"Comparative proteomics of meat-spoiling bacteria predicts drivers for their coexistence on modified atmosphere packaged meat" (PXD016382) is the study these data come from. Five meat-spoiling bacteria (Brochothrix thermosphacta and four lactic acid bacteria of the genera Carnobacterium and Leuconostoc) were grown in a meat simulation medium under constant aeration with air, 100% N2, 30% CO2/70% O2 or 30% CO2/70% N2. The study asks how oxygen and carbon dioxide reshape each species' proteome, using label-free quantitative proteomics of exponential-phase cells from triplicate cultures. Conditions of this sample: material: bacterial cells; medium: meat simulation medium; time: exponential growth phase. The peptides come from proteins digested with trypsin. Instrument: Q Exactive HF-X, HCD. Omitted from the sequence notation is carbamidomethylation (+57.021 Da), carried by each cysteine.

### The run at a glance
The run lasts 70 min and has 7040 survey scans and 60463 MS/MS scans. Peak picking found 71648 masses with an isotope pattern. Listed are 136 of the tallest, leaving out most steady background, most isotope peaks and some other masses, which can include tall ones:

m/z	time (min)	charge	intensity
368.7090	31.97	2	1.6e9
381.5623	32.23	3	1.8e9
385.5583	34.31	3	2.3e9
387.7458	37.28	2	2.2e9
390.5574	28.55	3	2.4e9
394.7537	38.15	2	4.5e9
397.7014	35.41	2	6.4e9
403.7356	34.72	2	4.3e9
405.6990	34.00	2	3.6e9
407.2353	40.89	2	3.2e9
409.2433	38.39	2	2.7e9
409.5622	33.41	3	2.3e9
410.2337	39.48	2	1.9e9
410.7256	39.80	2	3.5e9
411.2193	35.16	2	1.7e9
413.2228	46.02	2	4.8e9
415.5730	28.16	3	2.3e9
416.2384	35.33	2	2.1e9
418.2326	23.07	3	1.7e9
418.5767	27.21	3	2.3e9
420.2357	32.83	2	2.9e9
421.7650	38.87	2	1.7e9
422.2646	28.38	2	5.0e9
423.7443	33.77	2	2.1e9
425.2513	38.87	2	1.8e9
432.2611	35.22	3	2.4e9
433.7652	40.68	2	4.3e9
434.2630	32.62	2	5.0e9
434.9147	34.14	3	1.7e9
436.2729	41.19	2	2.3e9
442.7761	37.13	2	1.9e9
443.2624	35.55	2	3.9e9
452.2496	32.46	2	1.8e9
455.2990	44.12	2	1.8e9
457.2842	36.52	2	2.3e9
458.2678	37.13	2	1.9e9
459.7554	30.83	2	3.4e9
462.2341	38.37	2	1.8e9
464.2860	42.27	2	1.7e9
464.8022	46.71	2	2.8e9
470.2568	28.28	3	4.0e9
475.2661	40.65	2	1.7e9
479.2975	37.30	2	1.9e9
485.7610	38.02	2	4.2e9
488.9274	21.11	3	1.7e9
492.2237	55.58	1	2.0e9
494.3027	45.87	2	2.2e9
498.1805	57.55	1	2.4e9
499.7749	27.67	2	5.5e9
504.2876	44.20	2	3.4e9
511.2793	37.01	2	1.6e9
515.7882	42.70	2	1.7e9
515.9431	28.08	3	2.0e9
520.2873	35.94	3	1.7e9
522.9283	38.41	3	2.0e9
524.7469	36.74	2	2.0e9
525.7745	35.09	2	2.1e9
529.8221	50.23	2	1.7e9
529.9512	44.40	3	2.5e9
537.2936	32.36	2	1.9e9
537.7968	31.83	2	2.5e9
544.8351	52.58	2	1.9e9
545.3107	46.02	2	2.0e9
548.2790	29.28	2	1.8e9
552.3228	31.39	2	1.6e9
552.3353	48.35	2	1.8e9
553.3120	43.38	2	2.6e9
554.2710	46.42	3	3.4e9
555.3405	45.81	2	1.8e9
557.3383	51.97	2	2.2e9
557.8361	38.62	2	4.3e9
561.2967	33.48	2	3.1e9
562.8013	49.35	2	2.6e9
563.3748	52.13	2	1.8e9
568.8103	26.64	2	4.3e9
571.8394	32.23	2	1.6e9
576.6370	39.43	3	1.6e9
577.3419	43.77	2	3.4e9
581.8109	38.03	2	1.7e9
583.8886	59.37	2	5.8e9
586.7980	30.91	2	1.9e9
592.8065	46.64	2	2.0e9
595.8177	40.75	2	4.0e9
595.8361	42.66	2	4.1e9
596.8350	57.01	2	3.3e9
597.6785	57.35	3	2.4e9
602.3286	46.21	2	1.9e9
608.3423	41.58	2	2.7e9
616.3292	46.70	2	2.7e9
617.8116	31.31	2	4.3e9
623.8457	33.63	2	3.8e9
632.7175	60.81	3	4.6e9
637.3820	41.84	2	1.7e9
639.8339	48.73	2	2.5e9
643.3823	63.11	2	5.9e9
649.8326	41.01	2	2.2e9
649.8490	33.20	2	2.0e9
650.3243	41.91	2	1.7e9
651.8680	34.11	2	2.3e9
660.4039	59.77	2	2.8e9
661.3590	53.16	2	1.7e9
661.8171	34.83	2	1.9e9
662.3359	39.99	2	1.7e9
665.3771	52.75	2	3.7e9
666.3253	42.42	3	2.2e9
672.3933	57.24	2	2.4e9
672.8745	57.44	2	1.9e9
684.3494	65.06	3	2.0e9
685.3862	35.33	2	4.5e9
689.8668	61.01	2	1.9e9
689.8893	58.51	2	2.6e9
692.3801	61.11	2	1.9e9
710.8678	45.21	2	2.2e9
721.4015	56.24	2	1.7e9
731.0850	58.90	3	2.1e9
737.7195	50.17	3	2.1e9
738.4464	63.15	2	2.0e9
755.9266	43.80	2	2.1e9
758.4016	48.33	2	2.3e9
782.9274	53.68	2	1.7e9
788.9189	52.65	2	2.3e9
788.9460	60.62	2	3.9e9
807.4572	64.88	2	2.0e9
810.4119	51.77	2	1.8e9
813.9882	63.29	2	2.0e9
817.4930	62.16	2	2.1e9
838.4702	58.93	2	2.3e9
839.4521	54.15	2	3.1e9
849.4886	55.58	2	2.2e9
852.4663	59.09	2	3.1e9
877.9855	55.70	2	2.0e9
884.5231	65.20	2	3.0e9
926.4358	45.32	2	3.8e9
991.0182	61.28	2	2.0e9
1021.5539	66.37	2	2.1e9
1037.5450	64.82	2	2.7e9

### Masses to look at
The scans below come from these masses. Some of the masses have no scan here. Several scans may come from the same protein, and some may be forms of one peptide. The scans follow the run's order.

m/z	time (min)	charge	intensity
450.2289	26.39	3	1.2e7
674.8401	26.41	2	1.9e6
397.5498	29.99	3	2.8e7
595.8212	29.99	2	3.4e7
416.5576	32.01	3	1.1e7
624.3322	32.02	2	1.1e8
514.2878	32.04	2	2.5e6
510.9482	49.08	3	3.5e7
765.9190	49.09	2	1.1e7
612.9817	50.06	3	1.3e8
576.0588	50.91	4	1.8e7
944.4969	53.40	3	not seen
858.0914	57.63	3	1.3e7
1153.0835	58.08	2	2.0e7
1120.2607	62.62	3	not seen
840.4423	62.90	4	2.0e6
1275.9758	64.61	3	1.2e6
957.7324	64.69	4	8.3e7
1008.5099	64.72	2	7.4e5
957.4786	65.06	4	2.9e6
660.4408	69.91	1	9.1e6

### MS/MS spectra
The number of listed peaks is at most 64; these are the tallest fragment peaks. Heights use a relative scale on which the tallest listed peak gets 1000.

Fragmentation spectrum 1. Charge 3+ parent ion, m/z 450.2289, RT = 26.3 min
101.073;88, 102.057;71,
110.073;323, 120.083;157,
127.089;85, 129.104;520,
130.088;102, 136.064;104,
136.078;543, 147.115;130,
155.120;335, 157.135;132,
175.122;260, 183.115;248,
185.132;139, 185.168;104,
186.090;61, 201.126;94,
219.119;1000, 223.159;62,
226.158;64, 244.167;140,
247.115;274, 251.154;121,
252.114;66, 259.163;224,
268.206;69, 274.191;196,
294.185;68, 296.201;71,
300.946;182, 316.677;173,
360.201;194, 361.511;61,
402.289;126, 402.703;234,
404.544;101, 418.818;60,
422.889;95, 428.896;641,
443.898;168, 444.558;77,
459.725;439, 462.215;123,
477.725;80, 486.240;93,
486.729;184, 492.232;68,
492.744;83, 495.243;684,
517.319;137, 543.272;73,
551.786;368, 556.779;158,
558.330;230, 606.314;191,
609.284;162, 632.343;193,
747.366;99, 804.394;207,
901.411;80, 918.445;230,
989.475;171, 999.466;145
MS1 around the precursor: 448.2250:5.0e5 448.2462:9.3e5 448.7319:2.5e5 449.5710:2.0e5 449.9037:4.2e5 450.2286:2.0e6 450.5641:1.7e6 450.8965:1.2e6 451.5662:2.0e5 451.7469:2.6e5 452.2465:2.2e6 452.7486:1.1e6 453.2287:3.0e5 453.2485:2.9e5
Interpretation: M[Oxidation]VIANGDDDKVR (very strong)
Identified fragments: 157.135 [internal IA-CO], 175.122 [y1], 183.115 [b2-CH4SO], 185.132 [internal IA], 186.090 [internal AN], 219.119 [a2], 247.115 [b2], 259.163 [y4(2+)], 274.191 [y2], 296.201 [b3-CH4SO], 316.677 [y5(2+)], 360.201 [b3], 402.289 [y3], 402.703 [y7(2+)], 428.896 [parent-CH4SO(3+)], 444.558 [parent-NH3(3+)], 459.725 [y8(2+)], 486.240 [y9-H2O(2+)], 486.729 [y9-NH3(2+)], 495.243 [y9(2+)], 517.319 [y4], 543.272 [y10-NH3(2+)], 551.786 [y10(2+)], 632.343 [y5], 804.394 [y7], 901.411 [y8-NH3], 918.445 [y8], 989.475 [y9]

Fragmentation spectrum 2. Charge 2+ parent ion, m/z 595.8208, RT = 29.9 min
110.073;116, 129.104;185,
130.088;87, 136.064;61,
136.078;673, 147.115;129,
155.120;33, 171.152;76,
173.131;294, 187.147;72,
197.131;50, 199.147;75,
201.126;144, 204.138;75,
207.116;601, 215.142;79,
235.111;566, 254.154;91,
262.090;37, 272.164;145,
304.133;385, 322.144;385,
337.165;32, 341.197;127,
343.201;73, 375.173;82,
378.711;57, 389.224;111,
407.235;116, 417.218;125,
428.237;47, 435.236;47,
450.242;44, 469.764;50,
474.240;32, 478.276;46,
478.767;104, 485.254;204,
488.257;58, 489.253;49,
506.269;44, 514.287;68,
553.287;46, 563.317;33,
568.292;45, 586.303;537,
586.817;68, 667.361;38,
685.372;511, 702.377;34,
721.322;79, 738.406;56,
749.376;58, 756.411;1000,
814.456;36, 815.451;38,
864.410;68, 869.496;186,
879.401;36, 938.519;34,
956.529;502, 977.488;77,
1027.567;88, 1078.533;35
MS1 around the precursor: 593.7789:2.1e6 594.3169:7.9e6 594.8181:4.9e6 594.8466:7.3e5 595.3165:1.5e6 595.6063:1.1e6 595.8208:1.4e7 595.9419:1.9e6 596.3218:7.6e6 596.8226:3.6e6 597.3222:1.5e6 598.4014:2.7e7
Interpretation: YASIAVTGSHGK (very strong)
Identified fragments: 110.073 [H immonium], 129.104 [y1-H2O], 130.088 [y1-NH3], 136.078 [Y immonium], 147.115 [y1], 173.131 [internal SI-CO], 201.126 [internal SI], 204.138 [y2], 207.116 [a2], 235.111 [b2], 254.154 [internal ASI-H2O], 272.164 [internal ASI], 304.133 [b3-H2O], 322.144 [b3], 341.197 [y3], 343.201 [internal ASIA], 378.711 [y8(2+)], 417.218 [b4-H2O], 469.764 [y10-H2O(2+)], 478.276 [a5], 478.767 [y10(2+)], 485.254 [y5], 488.257 [b5-H2O], 506.269 [b5], 514.287 [y11(2+)], 568.292 [y6-H2O], 586.303 [y6], 586.817 [parent-H2O(2+)], 667.361 [y7-H2O], 685.372 [y7], 738.406 [y8-H2O], 756.411 [y8], 869.496 [y9], 938.519 [y10-H2O], 956.529 [y10], 1027.567 [y11]

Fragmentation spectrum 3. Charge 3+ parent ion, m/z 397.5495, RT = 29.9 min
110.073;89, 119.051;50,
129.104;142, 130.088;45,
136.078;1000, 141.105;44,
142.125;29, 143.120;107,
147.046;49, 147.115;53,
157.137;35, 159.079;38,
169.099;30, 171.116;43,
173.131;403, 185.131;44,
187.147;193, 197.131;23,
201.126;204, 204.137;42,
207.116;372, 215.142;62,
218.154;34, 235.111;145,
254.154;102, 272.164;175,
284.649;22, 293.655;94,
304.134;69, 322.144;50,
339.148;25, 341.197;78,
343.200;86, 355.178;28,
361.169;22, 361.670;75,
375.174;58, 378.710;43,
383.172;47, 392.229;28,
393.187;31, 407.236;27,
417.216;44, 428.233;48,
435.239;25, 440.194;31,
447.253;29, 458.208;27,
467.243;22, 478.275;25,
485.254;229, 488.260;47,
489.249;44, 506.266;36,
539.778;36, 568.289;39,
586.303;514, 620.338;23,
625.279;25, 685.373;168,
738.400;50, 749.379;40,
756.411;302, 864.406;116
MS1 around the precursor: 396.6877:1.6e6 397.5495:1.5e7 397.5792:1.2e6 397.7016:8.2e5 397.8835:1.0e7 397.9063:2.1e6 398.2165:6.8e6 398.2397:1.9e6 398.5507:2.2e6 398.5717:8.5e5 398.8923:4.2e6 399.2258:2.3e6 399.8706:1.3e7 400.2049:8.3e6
Same neutral mass as scan 2, in a different charge state and at about the same time. Recurring here: that scan's y1, y2, y3, y5, y6, y7, y8 and y8(2+).
Interpretation: YASIAVTGSHGK (very strong)
Identified fragments: 110.073 [H immonium], 129.104 [y1-H2O], 130.088 [y1-NH3], 136.078 [Y immonium], 143.120 [internal AV-CO], 147.115 [y1], 157.137 [internal IA-CO], 159.079 [internal AS], 171.116 [internal AV], 173.131 [internal SI-CO], 185.131 [internal IA], 201.126 [internal SI], 204.137 [y2], 207.116 [a2], 235.111 [b2], 254.154 [internal ASI-H2O], 272.164 [internal ASI], 284.649 [y6-H2O(2+)], 293.655 [y6(2+)], 304.134 [b3-H2O], 322.144 [b3], 339.148 [internal GSHG], 341.197 [y3], 343.200 [internal ASIA], 378.710 [y8(2+)], 383.172 [internal TGSH], 417.216 [b4-H2O], 428.233 [y4], 467.243 [y5-H2O], 478.275 [a5], 485.254 [y5], 488.260 [b5-H2O], 506.266 [b5], 568.289 [y6-H2O], 586.303 [y6], 685.373 [y7], 738.400 [y8-H2O], 756.411 [y8]

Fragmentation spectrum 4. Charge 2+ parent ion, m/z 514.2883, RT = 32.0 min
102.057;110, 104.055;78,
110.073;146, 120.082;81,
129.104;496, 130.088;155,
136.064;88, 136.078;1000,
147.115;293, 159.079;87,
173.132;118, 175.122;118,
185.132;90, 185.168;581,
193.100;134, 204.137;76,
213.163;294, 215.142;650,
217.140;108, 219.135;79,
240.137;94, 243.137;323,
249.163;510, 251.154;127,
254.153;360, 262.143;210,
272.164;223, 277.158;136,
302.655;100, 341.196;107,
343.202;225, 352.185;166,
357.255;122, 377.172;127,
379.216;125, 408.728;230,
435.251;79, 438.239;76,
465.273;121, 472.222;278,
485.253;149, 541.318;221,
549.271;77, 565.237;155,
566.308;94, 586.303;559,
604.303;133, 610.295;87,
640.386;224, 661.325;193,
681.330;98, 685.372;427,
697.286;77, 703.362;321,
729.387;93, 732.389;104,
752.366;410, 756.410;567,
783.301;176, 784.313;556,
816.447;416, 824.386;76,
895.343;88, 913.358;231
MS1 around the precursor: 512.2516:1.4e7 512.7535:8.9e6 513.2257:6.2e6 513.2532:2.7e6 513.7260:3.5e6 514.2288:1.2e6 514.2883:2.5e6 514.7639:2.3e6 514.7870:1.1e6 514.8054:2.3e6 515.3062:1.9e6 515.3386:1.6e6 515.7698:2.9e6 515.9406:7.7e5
Compared with scan 3, this peptide measures about 163.06 Da lighter. The peaks in common include that scan's y1, y2, y3, y5, y6, y7 and y8. Shifted by that mass: scan 3's b3 to 159.079 (b2 here), b5 to 343.202 (b4 here).
Interpretation: ASIAVTGSHGK (very strong)
Identified fragments: 110.073 [H immonium], 129.104 [y1-H2O], 130.088 [y1-NH3], 147.115 [y1], 159.079 [b2], 204.137 [y2], 254.153 [b3-H2O], 272.164 [b3], 341.196 [y3], 343.202 [b4], 435.251 [y9(2+)], 485.253 [y5], 586.303 [y6], 685.372 [y7], 756.410 [y8]

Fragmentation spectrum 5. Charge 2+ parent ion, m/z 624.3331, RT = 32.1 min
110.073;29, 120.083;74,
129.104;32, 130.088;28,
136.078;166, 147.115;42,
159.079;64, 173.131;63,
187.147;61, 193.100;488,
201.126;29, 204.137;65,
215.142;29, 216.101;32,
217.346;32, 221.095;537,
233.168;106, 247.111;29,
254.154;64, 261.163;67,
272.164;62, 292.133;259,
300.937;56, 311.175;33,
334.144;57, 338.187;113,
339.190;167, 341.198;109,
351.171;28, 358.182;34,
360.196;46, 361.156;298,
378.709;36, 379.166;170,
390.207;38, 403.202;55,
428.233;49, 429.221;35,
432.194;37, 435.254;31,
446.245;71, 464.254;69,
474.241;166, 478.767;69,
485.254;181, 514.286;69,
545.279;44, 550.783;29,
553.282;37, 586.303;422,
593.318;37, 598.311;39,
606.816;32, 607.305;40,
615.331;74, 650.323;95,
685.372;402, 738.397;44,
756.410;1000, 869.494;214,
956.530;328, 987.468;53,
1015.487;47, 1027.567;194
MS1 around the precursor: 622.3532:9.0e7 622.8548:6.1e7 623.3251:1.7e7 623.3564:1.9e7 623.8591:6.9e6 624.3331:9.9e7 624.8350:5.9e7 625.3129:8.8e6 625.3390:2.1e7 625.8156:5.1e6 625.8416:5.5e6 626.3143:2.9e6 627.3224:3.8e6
Relative to scan 2, the neutral mass is about 57.02 Da heavier. Recurring here: scan 2's y7, y8, y8(2+), y9, y10, y10(2+), y11 and y11(2+). Moved by the same mass: scan 2's b2 to 292.133 (b3 here), b3 to 379.166 (b4 here).
Interpretation: GYASIAVTGSHGK (very strong)
Identified fragments: 110.073 [H immonium], 129.104 [y1-H2O], 130.088 [y1-NH3], 136.078 [Y immonium], 147.115 [y1], 159.079 [internal AS], 173.131 [internal SI-CO], 193.100 [a2], 201.126 [internal SI], 204.137 [y2], 221.095 [b2], 254.154 [internal ASI-H2O], 272.164 [internal ASI], 292.133 [b3], 341.198 [y3], 351.171 [a4], 361.156 [b4-H2O], 378.709 [y8(2+)], 379.166 [b4], 428.233 [y4], 435.254 [y9(2+)], 474.241 [b5-H2O], 478.767 [y10(2+)], 485.254 [y5], 514.286 [y11(2+)], 545.279 [b6-H2O], 586.303 [y6], 615.331 [parent-H2O(2+)], 685.372 [y7], 738.397 [y8-H2O], 756.410 [y8], 869.494 [y9], 956.530 [y10], 1027.567 [y11]

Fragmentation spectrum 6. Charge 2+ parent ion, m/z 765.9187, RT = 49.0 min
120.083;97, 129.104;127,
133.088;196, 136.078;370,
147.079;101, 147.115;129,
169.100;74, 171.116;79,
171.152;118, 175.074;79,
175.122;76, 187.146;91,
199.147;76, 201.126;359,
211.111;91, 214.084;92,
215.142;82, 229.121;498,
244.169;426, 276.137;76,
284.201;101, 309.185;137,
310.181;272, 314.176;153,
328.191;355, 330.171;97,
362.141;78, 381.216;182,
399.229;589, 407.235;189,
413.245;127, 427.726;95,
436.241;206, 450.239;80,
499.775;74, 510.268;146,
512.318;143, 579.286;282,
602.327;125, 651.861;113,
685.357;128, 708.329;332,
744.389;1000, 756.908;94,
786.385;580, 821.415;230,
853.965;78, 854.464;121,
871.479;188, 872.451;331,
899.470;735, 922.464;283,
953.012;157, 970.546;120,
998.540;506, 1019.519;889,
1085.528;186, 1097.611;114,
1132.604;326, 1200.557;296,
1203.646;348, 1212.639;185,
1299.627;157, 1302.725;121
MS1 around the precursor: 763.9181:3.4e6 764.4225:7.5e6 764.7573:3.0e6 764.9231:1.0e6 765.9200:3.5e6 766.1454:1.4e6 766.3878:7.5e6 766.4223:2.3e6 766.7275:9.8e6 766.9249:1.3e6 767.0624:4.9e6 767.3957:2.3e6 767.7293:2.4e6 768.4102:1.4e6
Interpretation: EVVAIFQPHTFSR (very strong)
Identified fragments: 120.083 [F immonium], 171.116 [internal VA], 171.152 [internal VV-CO], 175.122 [y1], 199.147 [internal VV], 201.126 [a2], 211.111 [b2-H2O], 229.121 [b2], 276.137 [internal FQ], 284.201 [internal VAI], 310.181 [b3-H2O], 328.191 [b3], 381.216 [b4-H2O], 399.229 [b4], 427.726 [y7-H2O(2+)], 512.318 [b5], 602.327 [y10(2+)], 651.861 [y11(2+)], 744.389 [y6], 756.908 [parent-H2O(2+)], 872.451 [y7], 1019.519 [y8], 1132.604 [y9], 1203.646 [y10], 1302.725 [y11]
Another precursor seems to contribute: TIRDENGIVVDYTIEGDYPK (3+), giving 147.115 [y1], 215.142 [b2], 244.169 [y2], 407.235 [y3], 579.286 [y5], 708.329 [y6], 786.385 [b7], 821.415 [y7], 899.470 [b8], 922.464 [y8], 998.540 [b9], 1085.528 [y9], 1097.611 [b10], 1200.557 [y10], 1212.639 [b11], 1299.627 [y11]

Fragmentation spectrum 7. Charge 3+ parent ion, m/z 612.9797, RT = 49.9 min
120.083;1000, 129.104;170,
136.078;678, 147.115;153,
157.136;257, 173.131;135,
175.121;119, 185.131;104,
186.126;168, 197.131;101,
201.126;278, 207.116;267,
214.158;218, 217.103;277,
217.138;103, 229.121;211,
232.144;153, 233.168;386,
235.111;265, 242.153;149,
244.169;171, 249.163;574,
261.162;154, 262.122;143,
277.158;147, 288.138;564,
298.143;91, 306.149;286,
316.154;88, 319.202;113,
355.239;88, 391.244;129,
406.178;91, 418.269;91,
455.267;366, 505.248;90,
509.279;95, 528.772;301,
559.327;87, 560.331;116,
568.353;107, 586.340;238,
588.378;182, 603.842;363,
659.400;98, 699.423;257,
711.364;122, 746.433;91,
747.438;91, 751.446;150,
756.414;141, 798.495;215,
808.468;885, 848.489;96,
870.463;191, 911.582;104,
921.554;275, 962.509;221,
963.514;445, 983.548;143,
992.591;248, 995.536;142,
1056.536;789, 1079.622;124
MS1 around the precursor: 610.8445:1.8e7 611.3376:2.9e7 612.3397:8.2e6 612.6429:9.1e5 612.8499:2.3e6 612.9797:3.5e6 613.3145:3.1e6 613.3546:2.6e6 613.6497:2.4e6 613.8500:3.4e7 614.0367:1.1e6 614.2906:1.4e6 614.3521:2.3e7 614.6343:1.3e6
Interpretation: LYGSFNVPTFGEHNVR (strong)
Identified fragments: 120.083 [F immonium], 136.078 [Y immonium], 175.121 [y1], 249.163 [a2], 277.158 [b2], 406.178 [internal GSFN], 528.772 [y9(2+)], 711.364 [y6], 1056.536 [y9]
Another precursor seems to contribute: FSAIGYGIVATK (2+), giving 147.115 [y1], 235.111 [b2], 306.149 [b3], 319.202 [y3], 418.269 [y4], 588.378 [y6], 751.446 [y7], 808.468 [y8], 921.554 [y9], 992.591 [y10], 1079.622 [y11]

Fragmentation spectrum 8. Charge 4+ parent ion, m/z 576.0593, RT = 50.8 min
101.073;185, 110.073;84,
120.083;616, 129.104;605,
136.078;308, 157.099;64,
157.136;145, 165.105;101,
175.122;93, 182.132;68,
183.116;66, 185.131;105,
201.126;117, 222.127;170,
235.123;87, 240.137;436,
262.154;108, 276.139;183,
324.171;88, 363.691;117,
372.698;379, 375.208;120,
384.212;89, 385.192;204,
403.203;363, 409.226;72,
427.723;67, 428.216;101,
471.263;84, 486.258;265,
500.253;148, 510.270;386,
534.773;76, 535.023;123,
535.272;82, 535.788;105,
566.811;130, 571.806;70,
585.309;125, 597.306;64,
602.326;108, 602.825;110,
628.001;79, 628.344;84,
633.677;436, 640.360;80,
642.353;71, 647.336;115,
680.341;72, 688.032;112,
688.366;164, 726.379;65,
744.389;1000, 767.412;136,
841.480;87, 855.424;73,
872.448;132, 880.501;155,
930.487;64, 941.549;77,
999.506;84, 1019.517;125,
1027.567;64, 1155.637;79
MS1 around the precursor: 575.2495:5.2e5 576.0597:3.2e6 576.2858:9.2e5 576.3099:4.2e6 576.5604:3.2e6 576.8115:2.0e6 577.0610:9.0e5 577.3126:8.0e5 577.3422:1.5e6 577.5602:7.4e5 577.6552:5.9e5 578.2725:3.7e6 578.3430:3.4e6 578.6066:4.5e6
Against scan 6, this peptide measures about 770.39 Da heavier. The peaks in common include scan 6's y1, y6, y7, y8 and y10(2+). Shifted by that mass: scan 6's b2 to 999.506 (b8 here).
Interpretation: [Gln->pyro-Glu]-QKYPDREVVAIFQPHTFSR (very strong)
Identified fragments: 101.073 [Q immonium], 110.073 [H immonium], 120.083 [F immonium], 136.078 [Y immonium], 157.136 [internal AI-CO], 175.122 [y1], 185.131 [internal AI], 222.127 [b2-H2O], 235.123 [internal PH], 240.137 [b2], 262.154 [y2], 276.139 [internal FQ], 324.171 [y5(2+)], 363.691 [y6-H2O(2+)], 372.698 [y6(2+)], 375.208 [a3], 385.192 [b3-H2O], 403.203 [b3], 409.226 [y3], 427.723 [y7-H2O(2+)], 428.216 [y7-NH3(2+)], 500.253 [b4], 510.270 [y4], 566.811 [y9(2+)], 571.806 [parent-NH3(4+)], 585.309 [b10(2+)], 597.306 [internal PDREV], 602.326 [y10(2+)], 602.825 [y10(2+) 13C], 633.677 [y16(3+)], 647.336 [y5], 688.032 [y17(3+)], 688.366 [y17(3+) 13C], 726.379 [y6-H2O], 744.389 [y6], 855.424 [y7-NH3], 872.448 [y7], 999.506 [b8], 1019.517 [y8]

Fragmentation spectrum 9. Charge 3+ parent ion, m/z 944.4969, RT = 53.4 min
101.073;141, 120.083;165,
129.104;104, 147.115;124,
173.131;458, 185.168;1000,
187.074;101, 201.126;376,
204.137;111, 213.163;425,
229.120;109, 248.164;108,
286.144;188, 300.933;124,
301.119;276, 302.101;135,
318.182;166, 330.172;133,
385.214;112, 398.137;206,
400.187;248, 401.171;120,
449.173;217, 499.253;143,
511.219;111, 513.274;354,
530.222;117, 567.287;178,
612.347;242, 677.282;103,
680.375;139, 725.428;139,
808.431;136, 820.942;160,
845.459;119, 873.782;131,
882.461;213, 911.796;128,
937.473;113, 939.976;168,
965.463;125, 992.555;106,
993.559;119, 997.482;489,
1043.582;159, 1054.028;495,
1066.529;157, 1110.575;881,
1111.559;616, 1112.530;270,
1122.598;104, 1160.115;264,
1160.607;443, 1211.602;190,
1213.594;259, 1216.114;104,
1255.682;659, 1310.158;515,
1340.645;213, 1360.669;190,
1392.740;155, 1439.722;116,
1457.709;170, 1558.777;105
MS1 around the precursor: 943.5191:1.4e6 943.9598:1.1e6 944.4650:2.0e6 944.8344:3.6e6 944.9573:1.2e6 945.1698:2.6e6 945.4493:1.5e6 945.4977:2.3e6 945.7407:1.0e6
Interpretation: VIGDQVLIDDYAHHPAEIEATINAAR (strong)
Identified fragments: 101.073 [Q immonium], 185.168 [a2], 201.126 [internal ID-CO], 213.163 [b2], 229.120 [internal ID], 286.144 [internal IGD], 385.214 [b4], 400.187 [internal GDQV], 513.274 [b5], 612.347 [b6], 725.428 [b7], 845.459 [y8], 873.782 [y24(3+)], 882.461 [y16(2+)], 937.473 [b17(2+)], 939.976 [y17(2+)], 997.482 [y18(2+)], 1054.028 [y19(2+)], 1110.575 [y20(2+)], 1160.115 [y21(2+)], 1255.682 [y12], 1310.158 [y24(2+)], 1392.740 [y13], 1439.722 [b13], 1558.777 [b14-H2O]
Another precursor seems to contribute: EGNDLFFEM[Oxidation]TDSGVIAK (2+), giving 147.115 [y1], 187.074 [b2], 301.119 [b3], 1066.529 [y10], 1213.594 [y11], 1360.669 [y12]

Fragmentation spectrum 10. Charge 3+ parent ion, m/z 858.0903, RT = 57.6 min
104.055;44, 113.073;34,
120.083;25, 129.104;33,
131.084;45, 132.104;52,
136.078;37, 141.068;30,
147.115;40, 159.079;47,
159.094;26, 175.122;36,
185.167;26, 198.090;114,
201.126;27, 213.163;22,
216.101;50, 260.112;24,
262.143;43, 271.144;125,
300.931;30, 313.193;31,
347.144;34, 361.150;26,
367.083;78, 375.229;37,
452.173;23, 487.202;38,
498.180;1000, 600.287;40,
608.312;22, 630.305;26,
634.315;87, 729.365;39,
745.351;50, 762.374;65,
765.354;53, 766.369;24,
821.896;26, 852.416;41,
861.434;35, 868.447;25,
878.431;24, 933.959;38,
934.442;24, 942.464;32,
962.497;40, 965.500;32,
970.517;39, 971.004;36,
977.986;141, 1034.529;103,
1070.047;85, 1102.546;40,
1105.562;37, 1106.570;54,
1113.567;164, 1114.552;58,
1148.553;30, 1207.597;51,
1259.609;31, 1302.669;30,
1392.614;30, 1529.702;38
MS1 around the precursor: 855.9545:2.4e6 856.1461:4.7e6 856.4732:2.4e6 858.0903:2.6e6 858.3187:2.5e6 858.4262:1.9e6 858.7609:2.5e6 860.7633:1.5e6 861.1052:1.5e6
Interpretation: GTGMSALAQILHDEGETVQGSDIDK (very strong)
Identified fragments: 104.055 [M immonium], 129.104 [y1-H2O], 131.084 [a2], 141.068 [b2-H2O], 147.115 [y1], 159.079 [b2], 198.090 [b3-H2O], 201.126 [internal TV], 216.101 [b3], 262.143 [y2], 313.193 [internal LAQ], 347.144 [b4], 375.229 [y3], 487.202 [b6-H2O], 600.287 [b7-H2O], 630.305 [y12-H2O(2+)], 634.315 [y6], 745.351 [y7-NH3], 762.374 [y7], 765.354 [y14(2+)], 821.896 [y15(2+)], 852.416 [parent-NH3(3+)], 861.434 [y8], 878.431 [y16(2+)], 933.959 [y17-NH3(2+)], 942.464 [y17(2+)], 962.497 [y9], 977.986 [y18(2+)], 1034.529 [y19(2+)], 1070.047 [y20(2+)], 1113.567 [y21(2+)], 1148.553 [y11], 1207.597 [y23(2+)], 1259.609 [y12-H2O], 1529.702 [y14]

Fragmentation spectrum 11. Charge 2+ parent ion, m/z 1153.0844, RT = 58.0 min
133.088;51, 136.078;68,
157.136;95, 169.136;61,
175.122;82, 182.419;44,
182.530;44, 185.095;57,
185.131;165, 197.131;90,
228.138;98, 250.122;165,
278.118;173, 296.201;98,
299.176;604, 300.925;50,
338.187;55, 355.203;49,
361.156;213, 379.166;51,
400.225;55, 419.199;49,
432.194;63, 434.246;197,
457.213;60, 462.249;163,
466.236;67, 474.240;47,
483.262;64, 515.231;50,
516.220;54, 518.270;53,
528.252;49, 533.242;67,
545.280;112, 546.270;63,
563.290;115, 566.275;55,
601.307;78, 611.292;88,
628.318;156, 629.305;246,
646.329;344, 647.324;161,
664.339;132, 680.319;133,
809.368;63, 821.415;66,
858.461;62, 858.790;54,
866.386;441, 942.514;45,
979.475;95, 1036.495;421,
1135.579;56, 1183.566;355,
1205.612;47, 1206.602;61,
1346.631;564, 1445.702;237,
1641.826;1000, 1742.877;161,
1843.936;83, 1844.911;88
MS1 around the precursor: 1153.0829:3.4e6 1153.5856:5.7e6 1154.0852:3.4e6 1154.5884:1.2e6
Interpretation: ALNYTTPVVYFGIGENNNYR (very strong)
Identified fragments: 136.078 [Y immonium], 157.136 [a2], 169.136 [internal PV-CO], 175.122 [y1], 185.131 [b2], 197.131 [internal PV], 228.138 [internal LN], 250.122 [internal NY-CO], 278.118 [internal NY], 296.201 [internal PVV], 299.176 [b3], 338.187 [y2], 361.156 [internal NYT-H2O], 379.166 [internal NYT], 545.280 [b5-H2O], 563.290 [b5], 566.275 [y4], 646.329 [b6-H2O], 664.339 [b6], 680.319 [y5], 809.368 [y6], 821.415 [y14(2+)], 866.386 [y7], 942.514 [b9-NH3], 979.475 [y8], 1036.495 [y9], 1183.566 [y10], 1346.631 [y11], 1445.702 [y12], 1641.826 [y14], 1742.877 [y15], 1843.936 [y16]

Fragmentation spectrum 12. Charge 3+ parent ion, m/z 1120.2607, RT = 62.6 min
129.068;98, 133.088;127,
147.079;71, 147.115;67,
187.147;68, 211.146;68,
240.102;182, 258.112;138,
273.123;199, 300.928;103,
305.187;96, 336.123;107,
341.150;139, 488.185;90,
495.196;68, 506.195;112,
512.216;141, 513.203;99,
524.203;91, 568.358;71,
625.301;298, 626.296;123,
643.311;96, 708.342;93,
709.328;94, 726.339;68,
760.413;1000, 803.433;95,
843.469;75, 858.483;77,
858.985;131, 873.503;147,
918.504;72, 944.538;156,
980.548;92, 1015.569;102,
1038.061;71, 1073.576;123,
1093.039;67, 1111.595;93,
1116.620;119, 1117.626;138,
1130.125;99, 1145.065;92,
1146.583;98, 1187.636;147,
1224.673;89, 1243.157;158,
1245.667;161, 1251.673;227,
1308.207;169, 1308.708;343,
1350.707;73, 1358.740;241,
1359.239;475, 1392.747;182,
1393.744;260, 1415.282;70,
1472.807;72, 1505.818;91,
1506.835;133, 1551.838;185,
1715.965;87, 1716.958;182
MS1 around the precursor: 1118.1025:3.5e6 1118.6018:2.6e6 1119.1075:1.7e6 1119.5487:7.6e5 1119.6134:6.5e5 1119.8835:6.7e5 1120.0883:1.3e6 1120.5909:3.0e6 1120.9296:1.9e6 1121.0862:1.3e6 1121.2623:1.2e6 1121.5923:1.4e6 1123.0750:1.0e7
Interpretation: EQTGNLTIQDLADLIEGSHVIQEQHTEVLK (strong)
Identified fragments: 147.115 [y1], 240.102 [b2-H2O], 258.112 [b2], 273.123 [internal TGN], 341.150 [b3-H2O], 512.216 [b5-H2O], 513.203 [b5-NH3], 625.301 [b6-H2O], 626.296 [b6-NH3], 643.311 [b6], 980.548 [y17(2+)], 1038.061 [y18(2+)], 1073.576 [y19(2+)], 1111.595 [y9], 1130.125 [y20(2+)], 1187.636 [y21(2+)], 1224.673 [y10], 1243.157 [y22-NH3(2+)], 1251.673 [y22(2+)], 1308.207 [y23(2+)], 1308.708 [y23(2+) 13C], 1358.740 [y24(2+)], 1359.239 [y24(2+) 13C], 1415.282 [y25(2+)]

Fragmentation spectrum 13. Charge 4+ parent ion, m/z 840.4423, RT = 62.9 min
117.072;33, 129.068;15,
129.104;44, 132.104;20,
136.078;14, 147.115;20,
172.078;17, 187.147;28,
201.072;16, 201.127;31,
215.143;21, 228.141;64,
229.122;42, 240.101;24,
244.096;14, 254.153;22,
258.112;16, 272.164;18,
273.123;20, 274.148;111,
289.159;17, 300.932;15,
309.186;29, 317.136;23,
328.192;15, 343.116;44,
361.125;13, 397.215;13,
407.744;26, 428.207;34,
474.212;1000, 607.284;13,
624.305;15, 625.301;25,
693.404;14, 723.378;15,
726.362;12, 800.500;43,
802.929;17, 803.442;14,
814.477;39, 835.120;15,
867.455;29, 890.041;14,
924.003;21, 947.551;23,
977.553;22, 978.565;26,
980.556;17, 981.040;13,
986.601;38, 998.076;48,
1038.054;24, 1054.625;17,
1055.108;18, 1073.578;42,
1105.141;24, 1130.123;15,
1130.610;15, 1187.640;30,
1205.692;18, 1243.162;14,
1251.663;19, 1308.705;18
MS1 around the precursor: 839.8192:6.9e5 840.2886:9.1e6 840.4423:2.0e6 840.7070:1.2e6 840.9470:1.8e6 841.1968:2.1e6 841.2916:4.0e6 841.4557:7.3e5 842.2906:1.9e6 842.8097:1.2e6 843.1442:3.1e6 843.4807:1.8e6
The same neutral mass as scan 12, at another charge and at about the same time. Recurring here: scan 12's b2, y1, y17(2+), y18(2+), y19(2+), y20(2+), y21(2+) and y22(2+).
Interpretation: EQTGNLTIQDLADLIEGSHVIQEQHTEVLK (strong)
Identified fragments: 129.104 [y1-H2O], 147.115 [y1], 240.101 [b2-H2O], 258.112 [b2], 625.301 [b6-H2O], 726.362 [b7-H2O], 802.929 [y14(2+)], 867.455 [y15(2+)], 924.003 [y16(2+)], 980.556 [y17(2+)], 1038.054 [y18(2+)], 1073.578 [y19(2+)], 1130.123 [y20(2+)], 1187.640 [y21(2+)], 1243.162 [y22-NH3(2+)], 1251.663 [y22(2+)]

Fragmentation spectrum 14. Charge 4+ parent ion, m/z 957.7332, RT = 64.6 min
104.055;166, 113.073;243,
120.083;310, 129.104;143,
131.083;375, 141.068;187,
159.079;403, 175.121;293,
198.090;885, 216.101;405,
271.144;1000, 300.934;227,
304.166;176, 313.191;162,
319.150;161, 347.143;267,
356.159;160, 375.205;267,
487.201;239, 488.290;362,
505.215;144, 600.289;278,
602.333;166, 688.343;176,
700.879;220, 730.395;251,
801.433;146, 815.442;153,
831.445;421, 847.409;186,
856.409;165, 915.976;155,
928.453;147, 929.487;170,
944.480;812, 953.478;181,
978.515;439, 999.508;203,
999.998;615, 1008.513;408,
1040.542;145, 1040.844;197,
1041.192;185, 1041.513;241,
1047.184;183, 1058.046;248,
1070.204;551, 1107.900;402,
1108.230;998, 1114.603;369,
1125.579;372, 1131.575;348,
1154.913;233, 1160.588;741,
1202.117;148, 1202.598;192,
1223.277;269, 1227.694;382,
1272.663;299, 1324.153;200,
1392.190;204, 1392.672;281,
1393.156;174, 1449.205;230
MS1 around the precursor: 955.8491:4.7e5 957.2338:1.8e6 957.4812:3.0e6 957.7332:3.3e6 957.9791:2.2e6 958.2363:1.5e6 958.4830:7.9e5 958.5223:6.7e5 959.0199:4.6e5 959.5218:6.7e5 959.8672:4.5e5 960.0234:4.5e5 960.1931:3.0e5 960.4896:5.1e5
Interpretation: GTGMSALAQILHDEGETVQGSDIDKFFFTQNALER isolated at M+2 (very strong)
Identified fragments: 104.055 [M immonium], 120.083 [F immonium], 131.083 [a2], 141.068 [b2-H2O], 159.079 [b2], 175.121 [y1], 198.090 [b3-H2O], 216.101 [b3], 304.166 [y2], 313.191 [internal LAQ], 319.150 [a4], 347.143 [b4], 487.201 [b6-H2O], 488.290 [y4], 505.215 [b6], 600.289 [b7-H2O], 602.333 [y5], 700.879 [y11(2+)], 730.395 [y6], 831.445 [y7], 847.409 [b17-H2O(2+)], 856.409 [b17(2+)], 915.976 [y15(2+)], 928.453 [y24(3+)], 944.480 [y16(2+)], 978.515 [y8], 999.508 [y17-H2O(2+)], 999.998 [y17-NH3(2+)], 1008.513 [y17(2+)], 1058.046 [y18(2+)], 1070.204 [y28(3+)], 1107.900 [y29(3+)], 1108.230 [y29(3+) 13C], 1125.579 [y9], 1131.575 [y30(3+)], 1160.588 [y31(3+)], 1223.277 [y33(3+)], 1272.663 [y10]

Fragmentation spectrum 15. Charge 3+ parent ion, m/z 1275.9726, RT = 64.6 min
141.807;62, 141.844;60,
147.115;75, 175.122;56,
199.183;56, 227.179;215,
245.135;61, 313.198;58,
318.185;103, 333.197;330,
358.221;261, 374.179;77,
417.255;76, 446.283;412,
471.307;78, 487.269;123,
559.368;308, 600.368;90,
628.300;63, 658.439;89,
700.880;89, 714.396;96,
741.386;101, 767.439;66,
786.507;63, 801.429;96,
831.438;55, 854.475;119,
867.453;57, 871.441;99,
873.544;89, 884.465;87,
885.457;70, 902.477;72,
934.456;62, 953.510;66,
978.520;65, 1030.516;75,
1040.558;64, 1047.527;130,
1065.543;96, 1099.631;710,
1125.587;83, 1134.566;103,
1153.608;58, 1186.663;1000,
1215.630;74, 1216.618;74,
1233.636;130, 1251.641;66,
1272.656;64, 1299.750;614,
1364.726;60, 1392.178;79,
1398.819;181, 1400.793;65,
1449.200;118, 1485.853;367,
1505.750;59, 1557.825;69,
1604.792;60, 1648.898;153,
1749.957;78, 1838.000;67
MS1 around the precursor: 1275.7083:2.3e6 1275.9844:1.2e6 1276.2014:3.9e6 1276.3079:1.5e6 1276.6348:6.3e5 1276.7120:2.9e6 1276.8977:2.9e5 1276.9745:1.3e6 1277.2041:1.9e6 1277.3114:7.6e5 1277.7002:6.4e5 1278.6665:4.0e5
Interpretation: GTGMSALAQILHDEGETVQGSDIDKFFFTQNALER (weak)
Identified fragments: 175.122 [y1], 417.255 [y3], 700.880 [y11(2+)], 831.438 [y7], 978.520 [y8], 1125.587 [y9], 1272.656 [y10], 1392.178 [y24(2+)], 1604.792 [y28(2+)]
Another precursor seems to contribute: ILMLENSTYSVISPESGAVILWK (2+), giving 147.115 [y1], 227.179 [b2], 333.197 [y2], 358.221 [b3], 446.283 [y3], 471.307 [b4], 559.368 [y4], 658.439 [y5], 714.396 [b6], 801.429 [b7], 902.477 [b8], 1065.543 [b9], 1099.631 [y10], 1186.663 [y11], 1251.641 [b11], 1299.750 [y12], 1364.726 [b12], 1398.819 [y13], 1485.853 [y14], 1749.957 [y16]

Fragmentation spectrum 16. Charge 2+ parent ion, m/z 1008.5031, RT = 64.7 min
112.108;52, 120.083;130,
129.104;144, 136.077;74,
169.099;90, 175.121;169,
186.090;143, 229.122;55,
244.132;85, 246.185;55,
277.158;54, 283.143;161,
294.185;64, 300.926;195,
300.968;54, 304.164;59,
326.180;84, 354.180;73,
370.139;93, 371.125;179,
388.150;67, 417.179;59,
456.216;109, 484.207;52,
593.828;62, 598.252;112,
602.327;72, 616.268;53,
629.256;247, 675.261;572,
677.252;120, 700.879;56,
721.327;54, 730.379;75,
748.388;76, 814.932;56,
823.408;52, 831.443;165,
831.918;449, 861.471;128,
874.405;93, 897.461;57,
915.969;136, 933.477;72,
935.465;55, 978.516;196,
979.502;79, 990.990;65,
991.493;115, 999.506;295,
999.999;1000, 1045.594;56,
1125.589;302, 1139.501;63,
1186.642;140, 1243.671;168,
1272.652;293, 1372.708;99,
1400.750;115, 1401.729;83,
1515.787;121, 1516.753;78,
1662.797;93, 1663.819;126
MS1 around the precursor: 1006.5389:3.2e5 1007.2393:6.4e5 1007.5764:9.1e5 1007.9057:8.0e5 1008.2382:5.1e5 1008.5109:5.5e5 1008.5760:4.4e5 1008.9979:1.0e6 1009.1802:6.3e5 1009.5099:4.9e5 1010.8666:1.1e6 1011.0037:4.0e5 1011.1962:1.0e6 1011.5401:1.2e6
Interpretation: QGSDIDKFFFTQNALER (very strong)
Identified fragments: 120.083 [F immonium], 175.121 [y1], 186.090 [b2], 229.122 [internal DI], 244.132 [internal DK], 304.164 [y2], 370.139 [b4-H2O], 371.125 [b4-NH3], 388.150 [b4], 484.207 [b5-NH3], 598.252 [b6-H2O], 602.327 [y5], 616.268 [b6], 700.879 [y11(2+)], 730.379 [y6], 814.932 [y13(2+)], 831.443 [y7], 874.405 [b8-NH3], 915.969 [y15(2+)], 935.465 [y16-H2O(2+)], 978.516 [y8], 999.506 [parent-H2O(2+)], 999.999 [parent-NH3(2+)], 1125.589 [y9], 1272.652 [y10], 1400.750 [y11], 1515.787 [y12]

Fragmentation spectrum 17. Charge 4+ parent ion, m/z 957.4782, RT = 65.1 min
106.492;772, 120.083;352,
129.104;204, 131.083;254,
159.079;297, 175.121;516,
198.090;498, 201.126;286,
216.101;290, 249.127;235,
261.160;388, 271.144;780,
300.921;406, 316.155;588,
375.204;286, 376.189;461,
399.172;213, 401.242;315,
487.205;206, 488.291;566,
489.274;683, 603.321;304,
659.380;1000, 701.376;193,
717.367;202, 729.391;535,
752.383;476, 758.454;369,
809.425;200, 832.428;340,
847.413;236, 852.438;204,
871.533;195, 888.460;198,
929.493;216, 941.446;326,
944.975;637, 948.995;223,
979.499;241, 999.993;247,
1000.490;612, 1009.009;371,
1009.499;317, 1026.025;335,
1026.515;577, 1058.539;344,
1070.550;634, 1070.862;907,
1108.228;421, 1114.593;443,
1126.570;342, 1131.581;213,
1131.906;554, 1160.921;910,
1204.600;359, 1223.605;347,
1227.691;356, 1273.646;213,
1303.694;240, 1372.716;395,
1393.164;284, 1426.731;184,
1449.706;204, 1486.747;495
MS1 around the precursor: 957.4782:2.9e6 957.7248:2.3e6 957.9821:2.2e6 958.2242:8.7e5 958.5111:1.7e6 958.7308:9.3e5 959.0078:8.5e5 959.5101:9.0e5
Interpretation: GTGMSALAQILHDEGETVQGSDIDKFFFTQN[Deamidated]ALER (strong)
Identified fragments: 120.083 [F immonium], 131.083 [a2], 159.079 [b2], 175.121 [y1], 198.090 [b3-H2O], 216.101 [b3], 316.155 [internal SDI], 487.205 [b6-H2O], 488.291 [y4], 603.321 [y5], 701.376 [y11(2+)], 832.428 [y7], 847.413 [b17-H2O(2+)], 944.975 [y16(2+)], 979.499 [y8], 999.993 [y17-H2O(2+)], 1000.490 [y17-NH3(2+)], 1009.009 [y17(2+)], 1058.539 [y18(2+)], 1108.228 [y29(3+)], 1126.570 [y9], 1131.906 [y30(3+)], 1160.921 [y31(3+)], 1204.600 [y32(3+)], 1223.605 [y33(3+)], 1273.646 [y10]

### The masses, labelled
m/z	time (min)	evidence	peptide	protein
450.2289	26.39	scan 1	M[Oxidation]VIANGDDDKVR	murC
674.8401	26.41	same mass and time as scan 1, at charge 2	M[Oxidation]VIANGDDDKVR	murC
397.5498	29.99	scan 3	YASIAVTGSHGK	murC
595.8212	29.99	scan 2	YASIAVTGSHGK	murC
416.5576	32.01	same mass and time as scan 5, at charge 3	GYASIAVTGSHGK	murC
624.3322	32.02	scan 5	GYASIAVTGSHGK	murC
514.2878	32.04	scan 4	ASIAVTGSHGK	murC
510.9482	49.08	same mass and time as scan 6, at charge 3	EVVAIFQPHTFSR	murC
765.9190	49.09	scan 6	EVVAIFQPHTFSR	murC
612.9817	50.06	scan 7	LYGSFNVPTFGEHNVR	murC
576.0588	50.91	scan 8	[Gln->pyro-Glu]-QKYPDREVVAIFQPHTFSR	murC
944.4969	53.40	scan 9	VIGDQVLIDDYAHHPAEIEATINAAR	murC
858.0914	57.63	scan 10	GTGMSALAQILHDEGETVQGSDIDK	murC
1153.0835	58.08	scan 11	ALNYTTPVVYFGIGENNNYR	murC
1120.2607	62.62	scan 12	EQTGNLTIQDLADLIEGSHVIQEQHTEVLK	murC
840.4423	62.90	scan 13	EQTGNLTIQDLADLIEGSHVIQEQHTEVLK	murC
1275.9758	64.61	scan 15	GTGMSALAQILHDEGETVQGSDIDKFFFTQNALER (uncertain)	murC, if the peptide is right
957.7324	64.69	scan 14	GTGMSALAQILHDEGETVQGSDIDKFFFTQNALER isolated at M+2	murC
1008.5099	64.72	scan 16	QGSDIDKFFFTQNALER	murC
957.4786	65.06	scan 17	GTGMSALAQILHDEGETVQGSDIDKFFFTQN[Deamidated]ALER	murC
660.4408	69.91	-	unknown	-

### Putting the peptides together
- Scans 1, 2, 3, 4, 5, 6, 7, 8, 9, 10, 11, 12, 13, 14, 16 and 17: 13 peptides of UDP-N-acetylmuramate--L-alanine ligase (murC, A0A1D2KZZ0). These scans cover residues 11-45, 100-112, 199-230, 251-266, 303-347 and 376-405 of its 435 residues. Scan 15 may belong here too.